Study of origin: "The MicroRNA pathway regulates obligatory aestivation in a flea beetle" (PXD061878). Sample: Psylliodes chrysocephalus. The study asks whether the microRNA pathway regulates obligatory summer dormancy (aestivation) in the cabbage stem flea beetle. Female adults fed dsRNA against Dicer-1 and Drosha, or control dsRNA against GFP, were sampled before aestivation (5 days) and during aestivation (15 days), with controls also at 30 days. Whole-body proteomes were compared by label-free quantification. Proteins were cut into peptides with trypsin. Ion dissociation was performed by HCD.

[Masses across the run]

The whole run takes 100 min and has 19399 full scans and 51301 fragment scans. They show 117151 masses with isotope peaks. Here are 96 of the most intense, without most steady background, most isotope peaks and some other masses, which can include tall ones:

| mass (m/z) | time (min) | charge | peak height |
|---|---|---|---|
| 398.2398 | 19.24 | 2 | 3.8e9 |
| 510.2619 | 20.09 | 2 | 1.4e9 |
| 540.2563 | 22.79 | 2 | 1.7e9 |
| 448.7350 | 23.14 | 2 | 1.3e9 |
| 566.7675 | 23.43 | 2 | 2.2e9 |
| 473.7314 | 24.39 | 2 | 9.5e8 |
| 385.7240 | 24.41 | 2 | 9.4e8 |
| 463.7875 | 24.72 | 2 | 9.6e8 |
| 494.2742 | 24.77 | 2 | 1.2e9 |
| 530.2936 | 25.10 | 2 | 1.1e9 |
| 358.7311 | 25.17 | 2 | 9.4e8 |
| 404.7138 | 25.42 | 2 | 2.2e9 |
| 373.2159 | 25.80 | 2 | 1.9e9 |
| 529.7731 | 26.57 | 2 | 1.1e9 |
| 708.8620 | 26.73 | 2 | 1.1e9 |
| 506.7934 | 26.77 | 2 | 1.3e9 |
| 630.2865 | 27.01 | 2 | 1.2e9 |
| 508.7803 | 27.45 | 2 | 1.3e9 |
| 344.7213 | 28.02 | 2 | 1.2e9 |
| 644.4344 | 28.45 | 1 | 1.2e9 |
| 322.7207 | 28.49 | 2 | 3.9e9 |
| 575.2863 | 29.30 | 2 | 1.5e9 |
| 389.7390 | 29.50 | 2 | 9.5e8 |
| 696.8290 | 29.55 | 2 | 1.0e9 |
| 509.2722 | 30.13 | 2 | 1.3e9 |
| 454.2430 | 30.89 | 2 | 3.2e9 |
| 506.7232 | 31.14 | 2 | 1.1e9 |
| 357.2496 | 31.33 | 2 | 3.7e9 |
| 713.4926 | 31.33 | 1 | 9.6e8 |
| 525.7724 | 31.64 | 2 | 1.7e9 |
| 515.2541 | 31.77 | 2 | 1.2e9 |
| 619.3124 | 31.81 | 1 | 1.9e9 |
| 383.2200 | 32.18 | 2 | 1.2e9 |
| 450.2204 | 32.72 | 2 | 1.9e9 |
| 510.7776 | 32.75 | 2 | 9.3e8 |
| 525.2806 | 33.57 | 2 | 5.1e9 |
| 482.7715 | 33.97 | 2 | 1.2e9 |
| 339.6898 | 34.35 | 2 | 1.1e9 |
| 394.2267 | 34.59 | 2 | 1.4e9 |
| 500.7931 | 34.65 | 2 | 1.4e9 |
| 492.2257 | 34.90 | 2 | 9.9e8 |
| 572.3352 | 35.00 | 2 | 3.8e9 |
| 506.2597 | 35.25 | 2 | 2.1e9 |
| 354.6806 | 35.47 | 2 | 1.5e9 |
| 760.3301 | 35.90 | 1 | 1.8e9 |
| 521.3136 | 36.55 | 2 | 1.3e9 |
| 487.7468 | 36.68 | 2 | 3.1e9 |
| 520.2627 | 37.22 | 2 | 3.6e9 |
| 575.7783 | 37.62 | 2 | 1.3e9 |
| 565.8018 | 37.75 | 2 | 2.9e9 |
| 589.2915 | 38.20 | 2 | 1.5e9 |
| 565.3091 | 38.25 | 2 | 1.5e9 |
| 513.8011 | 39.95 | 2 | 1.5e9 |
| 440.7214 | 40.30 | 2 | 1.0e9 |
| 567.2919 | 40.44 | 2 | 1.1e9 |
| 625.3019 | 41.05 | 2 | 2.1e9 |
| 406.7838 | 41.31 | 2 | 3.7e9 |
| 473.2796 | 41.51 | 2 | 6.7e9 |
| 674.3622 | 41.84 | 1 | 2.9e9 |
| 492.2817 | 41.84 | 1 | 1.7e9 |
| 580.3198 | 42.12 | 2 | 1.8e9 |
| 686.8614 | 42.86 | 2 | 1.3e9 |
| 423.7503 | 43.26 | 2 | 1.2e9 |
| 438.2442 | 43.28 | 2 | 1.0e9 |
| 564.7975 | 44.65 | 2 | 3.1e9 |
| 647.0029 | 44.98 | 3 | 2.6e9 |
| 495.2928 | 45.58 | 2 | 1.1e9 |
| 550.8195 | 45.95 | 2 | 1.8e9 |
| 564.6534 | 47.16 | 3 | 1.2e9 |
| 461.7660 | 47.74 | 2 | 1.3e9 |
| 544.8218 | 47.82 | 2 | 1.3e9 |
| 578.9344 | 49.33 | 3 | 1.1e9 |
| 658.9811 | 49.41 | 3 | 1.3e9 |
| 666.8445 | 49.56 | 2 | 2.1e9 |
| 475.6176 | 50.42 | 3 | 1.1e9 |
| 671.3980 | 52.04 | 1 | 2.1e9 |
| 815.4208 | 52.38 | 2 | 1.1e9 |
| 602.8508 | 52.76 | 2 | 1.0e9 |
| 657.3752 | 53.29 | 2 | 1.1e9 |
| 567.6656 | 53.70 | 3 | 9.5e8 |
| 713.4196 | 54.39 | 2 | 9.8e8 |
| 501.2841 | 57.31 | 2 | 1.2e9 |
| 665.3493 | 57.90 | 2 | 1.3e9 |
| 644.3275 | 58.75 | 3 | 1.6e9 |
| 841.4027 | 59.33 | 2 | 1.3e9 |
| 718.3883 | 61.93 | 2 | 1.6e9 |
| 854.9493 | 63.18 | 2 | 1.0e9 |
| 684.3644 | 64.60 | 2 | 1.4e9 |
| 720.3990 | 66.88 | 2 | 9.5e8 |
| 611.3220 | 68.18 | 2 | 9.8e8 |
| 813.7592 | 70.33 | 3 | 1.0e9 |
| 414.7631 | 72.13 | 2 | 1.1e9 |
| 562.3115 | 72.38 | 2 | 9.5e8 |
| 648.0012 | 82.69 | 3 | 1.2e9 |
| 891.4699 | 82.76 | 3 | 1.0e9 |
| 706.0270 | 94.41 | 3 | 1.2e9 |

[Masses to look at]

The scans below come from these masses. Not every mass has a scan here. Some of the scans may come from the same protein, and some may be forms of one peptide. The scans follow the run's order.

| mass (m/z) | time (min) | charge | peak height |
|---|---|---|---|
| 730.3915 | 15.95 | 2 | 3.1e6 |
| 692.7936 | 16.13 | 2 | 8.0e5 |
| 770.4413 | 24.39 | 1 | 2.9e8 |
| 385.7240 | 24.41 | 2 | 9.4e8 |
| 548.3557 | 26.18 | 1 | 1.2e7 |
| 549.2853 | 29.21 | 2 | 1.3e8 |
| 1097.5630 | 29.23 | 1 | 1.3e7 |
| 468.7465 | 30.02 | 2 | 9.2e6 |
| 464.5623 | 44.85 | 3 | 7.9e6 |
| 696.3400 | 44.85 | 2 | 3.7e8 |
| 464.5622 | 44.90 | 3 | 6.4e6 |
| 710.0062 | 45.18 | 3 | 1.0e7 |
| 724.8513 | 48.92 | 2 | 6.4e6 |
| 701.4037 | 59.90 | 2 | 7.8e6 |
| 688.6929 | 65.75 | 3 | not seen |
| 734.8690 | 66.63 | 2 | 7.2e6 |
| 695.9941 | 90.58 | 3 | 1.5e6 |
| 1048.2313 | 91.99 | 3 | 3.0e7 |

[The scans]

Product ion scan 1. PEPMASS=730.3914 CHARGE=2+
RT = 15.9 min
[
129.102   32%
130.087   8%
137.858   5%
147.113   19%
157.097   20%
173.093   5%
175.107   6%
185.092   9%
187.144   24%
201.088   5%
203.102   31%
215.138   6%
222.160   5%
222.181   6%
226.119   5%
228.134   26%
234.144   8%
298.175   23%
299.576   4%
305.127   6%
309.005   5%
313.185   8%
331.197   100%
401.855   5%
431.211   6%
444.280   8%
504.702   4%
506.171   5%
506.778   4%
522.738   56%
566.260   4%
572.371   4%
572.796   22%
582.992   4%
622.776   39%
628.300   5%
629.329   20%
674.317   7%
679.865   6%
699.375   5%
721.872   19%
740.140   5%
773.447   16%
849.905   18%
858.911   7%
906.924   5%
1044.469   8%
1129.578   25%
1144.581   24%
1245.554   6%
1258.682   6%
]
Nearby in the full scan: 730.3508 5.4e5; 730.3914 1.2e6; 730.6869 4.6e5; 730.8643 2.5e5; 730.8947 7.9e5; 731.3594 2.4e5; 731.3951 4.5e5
Explained peaks: 147.11 y1 +K; 234.14 y2 +S; 331.20 y3 +P; 444.28 y4 +L; 572.37 y5 +K; 773.45 y7 +SN; 1144.58 y10 +DQQ; 572.80 y10(2+); 679.87 y12(2+) +TI; 203.10 b2 +TT; 431.21 b4 +ID; 1129.58 b10; 129.10 y1-H2O; 130.09 y1-NH3; 313.19 y3-H2O; 506.78 y9-NH3(2+); 185.09 b2-H2O; 298.18 b3-H2O; 175.11 a2; 721.87 p-NH3(2+); 187.14 internal TI-CO; 215.14 internal TI
Best hit: TTIDQQSNKLPSK
Chance of being right: 0.99

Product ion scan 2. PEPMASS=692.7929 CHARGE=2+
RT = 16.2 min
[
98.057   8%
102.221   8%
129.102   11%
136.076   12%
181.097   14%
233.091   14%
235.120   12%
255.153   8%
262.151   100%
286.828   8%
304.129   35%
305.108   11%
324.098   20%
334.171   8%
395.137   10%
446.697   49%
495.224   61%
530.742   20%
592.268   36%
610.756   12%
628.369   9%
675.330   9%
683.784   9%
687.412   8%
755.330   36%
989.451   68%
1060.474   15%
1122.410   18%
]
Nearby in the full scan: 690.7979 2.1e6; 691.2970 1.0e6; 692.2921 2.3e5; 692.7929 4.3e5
Explained peaks: 262.15 y2 +SR; 592.27 y6; 755.33 y7 +Y; 446.70 y8(2+) +H; 989.45 y9 +P; 495.22 y9(2+); 1060.47 y10 +A; 530.74 y10(2+); 610.76 y11(2+) +C[Carbamidomethyl]; 324.10 b2 +YC[Carbamidomethyl]; 395.14 b3 +A; 683.78 p-NH3(2+); 235.12 internal PH; 136.08 imm(Y)
Best hit: YC[Carbamidomethyl]APHYGGTDSR picked at isotope +1
Chance of being right: 0.99

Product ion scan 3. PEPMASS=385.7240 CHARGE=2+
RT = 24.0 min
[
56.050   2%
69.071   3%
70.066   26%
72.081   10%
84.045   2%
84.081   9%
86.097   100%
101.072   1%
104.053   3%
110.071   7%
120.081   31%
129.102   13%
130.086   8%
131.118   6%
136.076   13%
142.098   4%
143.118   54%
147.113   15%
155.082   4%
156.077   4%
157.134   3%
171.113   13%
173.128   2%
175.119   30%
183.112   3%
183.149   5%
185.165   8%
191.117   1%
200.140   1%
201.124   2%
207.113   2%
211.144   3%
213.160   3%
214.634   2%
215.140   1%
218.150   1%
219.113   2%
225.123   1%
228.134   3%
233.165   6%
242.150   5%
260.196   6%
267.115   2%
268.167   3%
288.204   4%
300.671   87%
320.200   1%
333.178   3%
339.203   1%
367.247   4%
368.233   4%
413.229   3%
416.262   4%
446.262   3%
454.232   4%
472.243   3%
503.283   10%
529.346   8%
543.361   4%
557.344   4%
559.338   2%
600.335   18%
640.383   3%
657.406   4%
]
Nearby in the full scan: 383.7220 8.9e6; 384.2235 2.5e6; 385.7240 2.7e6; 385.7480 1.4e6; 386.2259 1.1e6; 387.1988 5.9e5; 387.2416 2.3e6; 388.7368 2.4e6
Explained peaks: 147.11 y1 +K; 333.18 y3 +GE; 446.26 y4 +L; 503.28 y5 +G; 600.34 y6 +P; 300.67 y6(2+); 171.11 b2 +GL; 268.17 b3 +P; 129.10 y1-H2O; 130.09 y1-NH3; 143.12 a2; 155.08 internal PG; 183.15 internal LP-CO; 211.14 internal LP; 228.13 internal GLG; 454.23 internal PGLGE; 70.07 imm(P); 84.05 imm(E-H2O); 84.08 imm(K-NH3); 86.10 imm(L/I)
Best hit: GLPGLGEK
Chance of being right: 0.95

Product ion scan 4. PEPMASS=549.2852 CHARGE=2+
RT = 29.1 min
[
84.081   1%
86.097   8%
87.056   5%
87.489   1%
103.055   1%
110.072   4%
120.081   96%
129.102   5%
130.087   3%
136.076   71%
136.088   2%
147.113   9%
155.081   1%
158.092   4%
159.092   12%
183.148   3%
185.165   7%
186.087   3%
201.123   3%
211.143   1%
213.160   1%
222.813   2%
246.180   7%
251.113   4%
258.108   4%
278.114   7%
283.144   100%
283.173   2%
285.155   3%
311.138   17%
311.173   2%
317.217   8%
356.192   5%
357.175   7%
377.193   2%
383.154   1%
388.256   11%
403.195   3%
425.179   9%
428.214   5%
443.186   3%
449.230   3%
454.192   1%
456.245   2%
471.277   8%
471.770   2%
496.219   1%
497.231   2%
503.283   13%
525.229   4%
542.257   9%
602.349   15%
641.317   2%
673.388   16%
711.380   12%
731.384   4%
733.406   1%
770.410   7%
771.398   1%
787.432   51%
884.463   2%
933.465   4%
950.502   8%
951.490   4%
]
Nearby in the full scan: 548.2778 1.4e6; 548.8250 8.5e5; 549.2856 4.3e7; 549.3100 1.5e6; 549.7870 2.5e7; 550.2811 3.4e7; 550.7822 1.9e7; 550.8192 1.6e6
Explained peaks: 147.11 y1 +K; 246.18 y2 +V; 317.22 y3 +A; 388.26 y4 +A; 503.28 y5 +D; 602.35 y6 +V; 673.39 y7 +A; 787.43 y8 +N; 950.50 y9 +Y; 311.14 b2 +FY; 425.18 b3 +N; 496.22 b4 +A; 129.10 y1-H2O; 130.09 y1-NH3; 770.41 y8-NH3; 283.14 a2; 158.09 internal NA-CO; 186.09 internal NA; 258.11 internal DAA; 278.11 internal YN; 285.16 internal NAV; 357.18 internal AVDA; 84.08 imm(K-NH3); 87.06 imm(N); 120.08 imm(F); 136.08 imm(Y)
Best hit: FYNAVDAAVK
Chance of being right: 0.99

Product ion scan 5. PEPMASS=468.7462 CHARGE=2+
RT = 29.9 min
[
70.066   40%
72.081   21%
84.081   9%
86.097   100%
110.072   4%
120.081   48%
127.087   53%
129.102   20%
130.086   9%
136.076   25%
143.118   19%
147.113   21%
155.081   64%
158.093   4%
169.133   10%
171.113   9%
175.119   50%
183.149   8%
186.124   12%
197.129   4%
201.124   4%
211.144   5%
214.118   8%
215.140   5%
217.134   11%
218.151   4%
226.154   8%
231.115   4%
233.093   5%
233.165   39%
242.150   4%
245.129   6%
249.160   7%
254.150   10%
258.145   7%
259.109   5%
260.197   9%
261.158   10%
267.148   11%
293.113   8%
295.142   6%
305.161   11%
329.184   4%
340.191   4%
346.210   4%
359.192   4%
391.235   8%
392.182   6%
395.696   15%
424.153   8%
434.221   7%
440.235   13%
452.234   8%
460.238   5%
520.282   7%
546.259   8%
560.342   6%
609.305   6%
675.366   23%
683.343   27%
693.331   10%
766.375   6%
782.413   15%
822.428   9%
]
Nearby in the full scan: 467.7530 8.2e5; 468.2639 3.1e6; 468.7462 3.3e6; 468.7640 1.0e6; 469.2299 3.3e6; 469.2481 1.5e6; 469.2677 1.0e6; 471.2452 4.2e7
Explained peaks: 147.11 y1 +K; 260.20 y2 +I; 391.24 y3 +M; 520.28 y4 +E; 683.34 y5 +Y; 782.41 y6 +V; 440.24 y7(2+) +P; 155.08 b2 +GP; 254.15 b3 +V; 546.26 b5 +YE; 129.10 y1-H2O; 130.09 y1-NH3; 127.09 a2; 226.15 a3; 460.24 p-NH3(2+); 169.13 internal PV-CO; 197.13 internal PV; 293.11 internal YE; 392.18 internal VYE; 424.15 internal YEM; 70.07 imm(P); 72.08 imm(V); 84.08 imm(K-NH3); 86.10 imm(L/I); 136.08 imm(Y)
Best hit: GPVYEMIK
Chance of being right: 0.99

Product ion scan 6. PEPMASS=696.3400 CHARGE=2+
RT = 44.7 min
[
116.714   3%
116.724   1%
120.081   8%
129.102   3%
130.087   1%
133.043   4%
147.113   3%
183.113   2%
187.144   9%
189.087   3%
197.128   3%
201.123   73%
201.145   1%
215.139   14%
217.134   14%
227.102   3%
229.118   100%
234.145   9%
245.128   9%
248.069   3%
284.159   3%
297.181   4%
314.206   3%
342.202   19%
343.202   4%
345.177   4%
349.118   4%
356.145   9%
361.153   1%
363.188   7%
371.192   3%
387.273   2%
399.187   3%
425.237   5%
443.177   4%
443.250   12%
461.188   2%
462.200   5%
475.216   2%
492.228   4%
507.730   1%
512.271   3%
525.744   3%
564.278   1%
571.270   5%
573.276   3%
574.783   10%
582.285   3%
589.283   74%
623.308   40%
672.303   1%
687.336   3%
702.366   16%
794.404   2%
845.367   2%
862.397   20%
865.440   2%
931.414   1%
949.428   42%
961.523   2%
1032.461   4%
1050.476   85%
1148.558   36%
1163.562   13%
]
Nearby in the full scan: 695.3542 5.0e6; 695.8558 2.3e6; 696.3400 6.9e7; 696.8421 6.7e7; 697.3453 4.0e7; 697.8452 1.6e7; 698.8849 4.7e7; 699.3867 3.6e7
Explained peaks: 147.11 y1 +K; 234.15 y2 +S; 363.19 y3 +E; 492.23 y4 +E; 589.28 y5 +P; 702.37 y6 +L; 862.40 y7 +C[Carbamidomethyl]; 949.43 y8 +S; 475.22 y8(2+); 1050.48 y9 +T; 525.74 y9(2+); 1163.56 y10 +I; 582.29 y10(2+); 229.12 b2 +DL; 342.20 b3 +I; 443.25 b4 +T; 129.10 y1-H2O; 130.09 y1-NH3; 345.18 y3-H2O; 571.27 y5-H2O; 845.37 y7-NH3; 931.41 y8-H2O; 1032.46 y9-H2O; 573.28 y10-H2O(2+); 425.24 b4-H2O; 512.27 b5-H2O; 672.30 b6-H2O; 201.12 a2; 314.21 a3; 687.34 p-H2O(2+); 187.14 internal IT-CO; 189.09 internal TS; 197.13 internal IT-H2O; 215.14 internal IT; 227.10 internal PE; 248.07 internal SC[Carbamidomethyl]; 349.12 internal TSC[Carbamidomethyl]; 356.15 internal PEE; 361.15 internal SC[Carbamidomethyl]L; 443.18 internal PEES; 462.20 internal ITSC[Carbamidomethyl]; 133.04 imm(C(cam))
Best hit: DLITSC[Carbamidomethyl]LPEESK
Chance of being right: 0.99
Probable co-eluting peptide: FPPGEAYEDVIR [z=2] - 245.13 b2; 387.27 y3; 794.40 y6; 865.44 y7; 1148.56 y10

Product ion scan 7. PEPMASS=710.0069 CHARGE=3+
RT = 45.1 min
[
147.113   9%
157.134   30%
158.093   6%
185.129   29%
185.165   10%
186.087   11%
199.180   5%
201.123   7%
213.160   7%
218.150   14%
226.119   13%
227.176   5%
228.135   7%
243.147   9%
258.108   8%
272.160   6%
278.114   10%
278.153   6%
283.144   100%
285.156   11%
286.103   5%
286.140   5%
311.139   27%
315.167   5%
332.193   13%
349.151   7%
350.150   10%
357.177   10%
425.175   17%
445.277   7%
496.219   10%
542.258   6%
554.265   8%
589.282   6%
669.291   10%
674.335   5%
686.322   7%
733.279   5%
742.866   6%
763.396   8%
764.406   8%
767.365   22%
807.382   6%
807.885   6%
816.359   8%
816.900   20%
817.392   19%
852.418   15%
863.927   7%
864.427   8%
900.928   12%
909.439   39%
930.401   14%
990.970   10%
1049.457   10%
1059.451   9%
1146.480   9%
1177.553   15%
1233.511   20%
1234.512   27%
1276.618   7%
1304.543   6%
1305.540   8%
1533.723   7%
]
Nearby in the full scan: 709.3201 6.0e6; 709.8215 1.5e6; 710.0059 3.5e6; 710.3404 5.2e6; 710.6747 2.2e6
Relative to scan 4, the neutral mass is about 1030.44 Da heavier. The peaks in common include that scan's b2 and b4. Shifted by that mass: scan 4's y1 to 1177.55 (y10 here), y2 to 1276.62 (y11 here), y5 to 1533.72 (y14 here).
Explained peaks: 218.15 y2 +KA; 332.19 y3 +N; 445.28 y4 +L; 1049.46 y9; 1177.55 y10 +K; 589.28 y10(2+); 1276.62 y11 +V; 674.34 y12(2+) +A; 1533.72 y14 +DA; 767.37 y14(2+); 816.90 y15(2+) +V; 852.42 y16(2+) +A; 909.44 y17(2+) +N; 990.97 y18(2+) +Y; 311.14 b2 +FY; 496.22 b4 +NA; 201.12 y2-NH3; 315.17 y3-NH3; 900.93 y17-NH3(2+); 283.14 a2; 158.09 internal NA-CO; 186.09 internal NA; 228.14 internal LN; 243.15 internal NK; 258.11 internal DAA; 278.11 internal YN; 285.16 internal NAV; 286.14 internal AVD; 349.15 internal YNA; 357.18 internal ELN
Best hit: FYNAVDAAVKDEC[Carbamidomethyl]AELNKA
Chance of being right: 0.99

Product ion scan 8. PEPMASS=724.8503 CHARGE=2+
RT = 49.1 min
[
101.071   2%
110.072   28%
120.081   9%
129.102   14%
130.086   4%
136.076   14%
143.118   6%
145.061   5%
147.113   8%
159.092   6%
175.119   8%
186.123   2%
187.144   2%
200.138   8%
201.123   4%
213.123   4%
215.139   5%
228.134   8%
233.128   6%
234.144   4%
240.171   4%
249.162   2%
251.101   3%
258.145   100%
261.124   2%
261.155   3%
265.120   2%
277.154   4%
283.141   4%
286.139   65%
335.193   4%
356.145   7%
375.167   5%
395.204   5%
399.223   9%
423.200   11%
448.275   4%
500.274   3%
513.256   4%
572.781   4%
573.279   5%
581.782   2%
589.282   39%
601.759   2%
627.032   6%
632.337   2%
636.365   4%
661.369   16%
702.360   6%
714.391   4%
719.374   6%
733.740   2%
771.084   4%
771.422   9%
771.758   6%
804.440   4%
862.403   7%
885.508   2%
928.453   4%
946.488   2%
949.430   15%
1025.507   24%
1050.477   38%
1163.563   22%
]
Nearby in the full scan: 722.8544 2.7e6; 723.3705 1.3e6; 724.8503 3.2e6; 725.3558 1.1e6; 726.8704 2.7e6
Against scan 6, the neutral mass is about 57.02 Da heavier. The peaks in common include scan 6's y1, y2, y5, y7, y8, y9 and y10. Shifted by that mass: scan 6's b2 to 286.14, b3 to 399.22, b4 to 500.27.
Explained peaks: 147.11 y1 +K; 234.14 y2 +S; 589.28 y5 +PEE; 862.40 y7 +C[Carbamidomethyl]L; 949.43 y8 +S; 1050.48 y9 +T; 1163.56 y10 +I; 286.14 b2 +[Carbamidomethyl]-DL; 399.22 b3 +I; 500.27 b4 +T; 129.10 y1-H2O; 130.09 y1-NH3; 573.28 y10-H2O(2+); 145.06 a1; 258.15 a2; 187.14 internal IT-CO; 215.14 internal IT; 356.15 internal PEE
Best hit: [Carbamidomethyl]-DLITSC[Carbamidomethyl]LPEESK
Chance of being right: 0.65
Other contenders: D[Carbamidomethyl]LITSC[Carbamidomethyl]LPEESK, probability 0.05
The doubt is over which residue is modified.

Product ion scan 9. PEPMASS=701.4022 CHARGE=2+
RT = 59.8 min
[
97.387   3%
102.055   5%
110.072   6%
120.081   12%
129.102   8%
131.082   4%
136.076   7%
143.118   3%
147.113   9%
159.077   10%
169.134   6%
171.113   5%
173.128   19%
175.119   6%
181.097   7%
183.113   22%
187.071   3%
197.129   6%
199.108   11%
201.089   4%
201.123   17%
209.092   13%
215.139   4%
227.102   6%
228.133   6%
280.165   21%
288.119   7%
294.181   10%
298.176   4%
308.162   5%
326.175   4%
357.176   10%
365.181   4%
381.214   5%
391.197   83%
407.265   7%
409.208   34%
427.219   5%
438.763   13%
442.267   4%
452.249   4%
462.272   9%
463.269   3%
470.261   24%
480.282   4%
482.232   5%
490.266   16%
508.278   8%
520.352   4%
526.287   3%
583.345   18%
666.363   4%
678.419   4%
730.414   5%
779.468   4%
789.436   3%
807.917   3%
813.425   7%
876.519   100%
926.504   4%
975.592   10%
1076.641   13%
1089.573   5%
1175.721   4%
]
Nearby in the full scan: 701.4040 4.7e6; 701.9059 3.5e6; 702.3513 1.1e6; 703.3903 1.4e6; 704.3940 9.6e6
Explained peaks: 147.11 y1 +K; 294.18 y2 +F; 407.27 y3 +I; 520.35 y4 +L; 678.42 y6 +SA; 779.47 y7 +T; 876.52 y8 +P; 438.76 y8(2+); 975.59 y9 +V; 1076.64 y10 +T; 227.10 b2 +EP; 326.18 b3 +V; 427.22 b4 +T; 526.29 b5 +V; 129.10 y1-H2O; 209.09 b2-H2O; 308.16 b3-H2O; 409.21 b4-H2O; 508.28 b5-H2O; 102.06 a1; 199.11 a2; 298.18 a3; 131.08 internal SA-CO; 159.08 internal SA; 169.13 internal PV-CO; 173.13 internal VT-CO; 183.11 internal VT-H2O; 197.13 internal PV; 201.12 internal VT; 357.18 internal PTSA; 470.26 internal PTSAL; 583.35 internal PTSALI; 120.08 imm(F)
Best hit: EPVTVPTSALIFK
Chance of being right: 0.99

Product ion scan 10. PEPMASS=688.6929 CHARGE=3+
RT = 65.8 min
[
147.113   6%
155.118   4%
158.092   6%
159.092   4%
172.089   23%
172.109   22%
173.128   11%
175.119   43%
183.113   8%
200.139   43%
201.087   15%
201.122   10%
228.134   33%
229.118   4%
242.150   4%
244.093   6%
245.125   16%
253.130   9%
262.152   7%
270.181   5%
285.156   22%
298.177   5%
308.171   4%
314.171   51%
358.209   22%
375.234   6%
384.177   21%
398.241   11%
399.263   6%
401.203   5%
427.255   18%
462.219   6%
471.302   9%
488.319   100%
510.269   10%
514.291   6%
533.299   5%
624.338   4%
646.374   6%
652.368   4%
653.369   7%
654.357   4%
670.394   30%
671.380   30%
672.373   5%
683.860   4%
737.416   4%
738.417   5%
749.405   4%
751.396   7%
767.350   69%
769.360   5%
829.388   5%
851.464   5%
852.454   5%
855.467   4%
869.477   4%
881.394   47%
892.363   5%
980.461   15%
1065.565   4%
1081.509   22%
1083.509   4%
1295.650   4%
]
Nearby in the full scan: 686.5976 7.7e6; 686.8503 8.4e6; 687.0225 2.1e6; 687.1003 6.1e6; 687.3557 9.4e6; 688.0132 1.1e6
Explained peaks: 175.12 y1 +R; 510.27 y4 +TAY; 767.35 y6 +PC[Carbamidomethyl]; 384.18 y6(2+); 881.39 y7 +N; 980.46 y8 +V; 1081.51 y9 +T; 1295.65 y11 +TL; 228.13 b2 +NL; 285.16 b3 +G; 398.24 b4 +L; 869.48 b9; 158.09 y1-NH3; 751.40 b8-NH3; 851.46 b9-H2O; 852.45 b9-NH3; 200.14 a2; 173.13 internal TV-CO; 183.11 internal TV-H2O; 201.09 internal EA; 201.12 internal TV; 229.12 internal VE; 270.18 internal GLV
Best hit: NLGLVEAATLTVNPC[Carbamidomethyl]TAYR picked at isotope +1
Chance of being right: 0.99

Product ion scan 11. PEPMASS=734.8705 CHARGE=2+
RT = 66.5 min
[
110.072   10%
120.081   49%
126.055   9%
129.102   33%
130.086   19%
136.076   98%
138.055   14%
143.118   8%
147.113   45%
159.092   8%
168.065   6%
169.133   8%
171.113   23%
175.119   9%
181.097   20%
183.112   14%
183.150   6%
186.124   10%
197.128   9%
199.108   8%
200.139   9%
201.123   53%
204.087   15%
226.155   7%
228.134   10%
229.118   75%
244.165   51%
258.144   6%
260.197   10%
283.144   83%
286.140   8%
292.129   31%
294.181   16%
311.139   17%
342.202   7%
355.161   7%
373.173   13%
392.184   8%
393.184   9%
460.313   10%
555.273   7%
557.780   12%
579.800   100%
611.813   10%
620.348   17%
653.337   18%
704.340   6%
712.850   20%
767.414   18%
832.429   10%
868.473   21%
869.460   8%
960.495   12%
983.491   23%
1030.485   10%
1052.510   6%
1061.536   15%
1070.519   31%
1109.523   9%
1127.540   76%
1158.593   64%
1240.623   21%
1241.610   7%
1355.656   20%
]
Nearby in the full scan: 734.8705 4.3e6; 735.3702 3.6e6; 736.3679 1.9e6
Explained peaks: 147.11 y1 +K; 260.20 y2 +I; 460.31 y4 +SL; 620.35 y5 +C[Carbamidomethyl]; 767.41 y6 +F; 983.49 y8 +DT; 1070.52 y9 +S; 1127.54 y10 +G; 1240.62 y11 +L; 1355.66 y12 +D; 229.12 b2 +ID; 342.20 b3 +L; 129.10 y1-H2O; 130.09 y1-NH3; 1052.51 y9-H2O; 1109.52 y10-H2O; 555.27 y10-H2O(2+); 611.81 y11-H2O(2+); 201.12 a2; 258.14 internal LGS; 286.14 internal DLG; 373.17 internal DLGS; 120.08 imm(F)
Best hit: IDLGSDTFC[Carbamidomethyl]SLIK
Chance of being right: 0.99

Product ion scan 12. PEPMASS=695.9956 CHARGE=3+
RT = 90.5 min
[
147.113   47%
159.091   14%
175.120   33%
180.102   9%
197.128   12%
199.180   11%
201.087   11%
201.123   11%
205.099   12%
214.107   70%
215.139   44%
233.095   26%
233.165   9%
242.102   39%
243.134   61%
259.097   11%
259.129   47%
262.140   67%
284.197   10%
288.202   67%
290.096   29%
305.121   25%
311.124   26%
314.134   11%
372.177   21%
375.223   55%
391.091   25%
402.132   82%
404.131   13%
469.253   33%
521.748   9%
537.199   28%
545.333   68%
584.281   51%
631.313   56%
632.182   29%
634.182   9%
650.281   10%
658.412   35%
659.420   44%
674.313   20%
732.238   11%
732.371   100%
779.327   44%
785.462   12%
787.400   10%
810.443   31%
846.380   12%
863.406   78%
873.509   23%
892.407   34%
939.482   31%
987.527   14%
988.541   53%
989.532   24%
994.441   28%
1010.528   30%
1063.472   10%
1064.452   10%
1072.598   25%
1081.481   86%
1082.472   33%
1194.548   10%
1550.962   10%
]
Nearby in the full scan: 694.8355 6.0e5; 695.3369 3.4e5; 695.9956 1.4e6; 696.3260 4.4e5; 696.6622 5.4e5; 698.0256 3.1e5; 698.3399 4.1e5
Explained peaks: 175.12 y1 +R; 288.20 y2 +L; 631.31 y5 +NND; 732.37 y6 +T; 863.41 y7 +M; 994.44 y8 +M; 1081.48 y9 +S; 1194.55 y10 +I; 243.13 b2 +IE; 650.28 b5 +MFE; 779.33 b6 +E; 892.41 b7 +L; 846.38 y7-NH3; 1063.47 y9-H2O; 1064.45 y9-NH3; 215.14 a2; 372.18 internal EEL; 537.20 internal EMFE
Best hit: IEMFEELISMMTNNDLR
Chance of being right: 0.99

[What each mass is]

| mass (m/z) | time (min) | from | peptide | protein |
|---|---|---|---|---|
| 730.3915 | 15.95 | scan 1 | TTIDQQSNKLPSK | Uncharacterized protein (A0A9P0CK82) |
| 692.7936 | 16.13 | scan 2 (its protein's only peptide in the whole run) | YC[Carbamidomethyl]APHYGGTDSR picked at isotope +1 | VWFC domain-containing protein (A0A9P0G5D0) (rests on one peptide) |
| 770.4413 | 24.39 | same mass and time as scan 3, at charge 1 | GLPGLGEK | Uncharacterized protein (A0A9P0CK82) |
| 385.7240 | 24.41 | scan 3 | GLPGLGEK | Uncharacterized protein (A0A9P0CK82) |
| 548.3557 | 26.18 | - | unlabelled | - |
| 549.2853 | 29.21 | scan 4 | FYNAVDAAVK | Uncharacterized protein (A0A9P0CK82) |
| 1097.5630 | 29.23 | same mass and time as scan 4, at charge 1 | FYNAVDAAVK | Uncharacterized protein (A0A9P0CK82) |
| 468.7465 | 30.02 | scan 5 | GPVYEMIK | Enoyl-[acyl-carrier-protein] reductase, mitochondrial (A0A9P0CZT5) |
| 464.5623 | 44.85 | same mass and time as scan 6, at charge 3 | DLITSC[Carbamidomethyl]LPEESK | Uncharacterized protein (A0A9P0CK82) |
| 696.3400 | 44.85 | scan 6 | DLITSC[Carbamidomethyl]LPEESK | Uncharacterized protein (A0A9P0CK82) |
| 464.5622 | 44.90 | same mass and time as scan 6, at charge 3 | DLITSC[Carbamidomethyl]LPEESK | Uncharacterized protein (A0A9P0CK82) |
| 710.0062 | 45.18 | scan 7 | FYNAVDAAVKDEC[Carbamidomethyl]AELNKA | Uncharacterized protein (A0A9P0CK82) |
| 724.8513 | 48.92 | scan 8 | [Carbamidomethyl]-DLITSC[Carbamidomethyl]LPEESK (uncertain) | Uncharacterized protein (A0A9P0CK82), if the peptide is right |
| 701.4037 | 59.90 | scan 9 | EPVTVPTSALIFK | Enoyl-[acyl-carrier-protein] reductase, mitochondrial (A0A9P0CZT5) |
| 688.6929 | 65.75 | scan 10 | NLGLVEAATLTVNPC[Carbamidomethyl]TAYR picked at isotope +1 | Enoyl-[acyl-carrier-protein] reductase, mitochondrial (A0A9P0CZT5) |
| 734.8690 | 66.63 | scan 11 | IDLGSDTFC[Carbamidomethyl]SLIK | Uncharacterized protein (A0A9P0CK82) |
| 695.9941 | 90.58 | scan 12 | IEMFEELISMMTNNDLR | Enoyl-[acyl-carrier-protein] reductase, mitochondrial (A0A9P0CZT5) |
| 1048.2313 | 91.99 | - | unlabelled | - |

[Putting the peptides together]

- Scans 1, 3, 4, 6, 7 and 11: 6 peptides of Uncharacterized protein (PSYICH_LOCUS2365, A0A9P0CK82). These scans cover residues 83-95, 107-126, 167-179 and 213-231 of its 231 residues. Scan 8 may belong here too.
- Scans 5, 9, 10 and 12: 4 peptides of Enoyl-[acyl-carrier-protein] reductase, mitochondrial (PSYICH_LOCUS9753, A0A9P0CZT5). These scans cover residues 141-159, 276-288 and 311-335 of its 362 residues.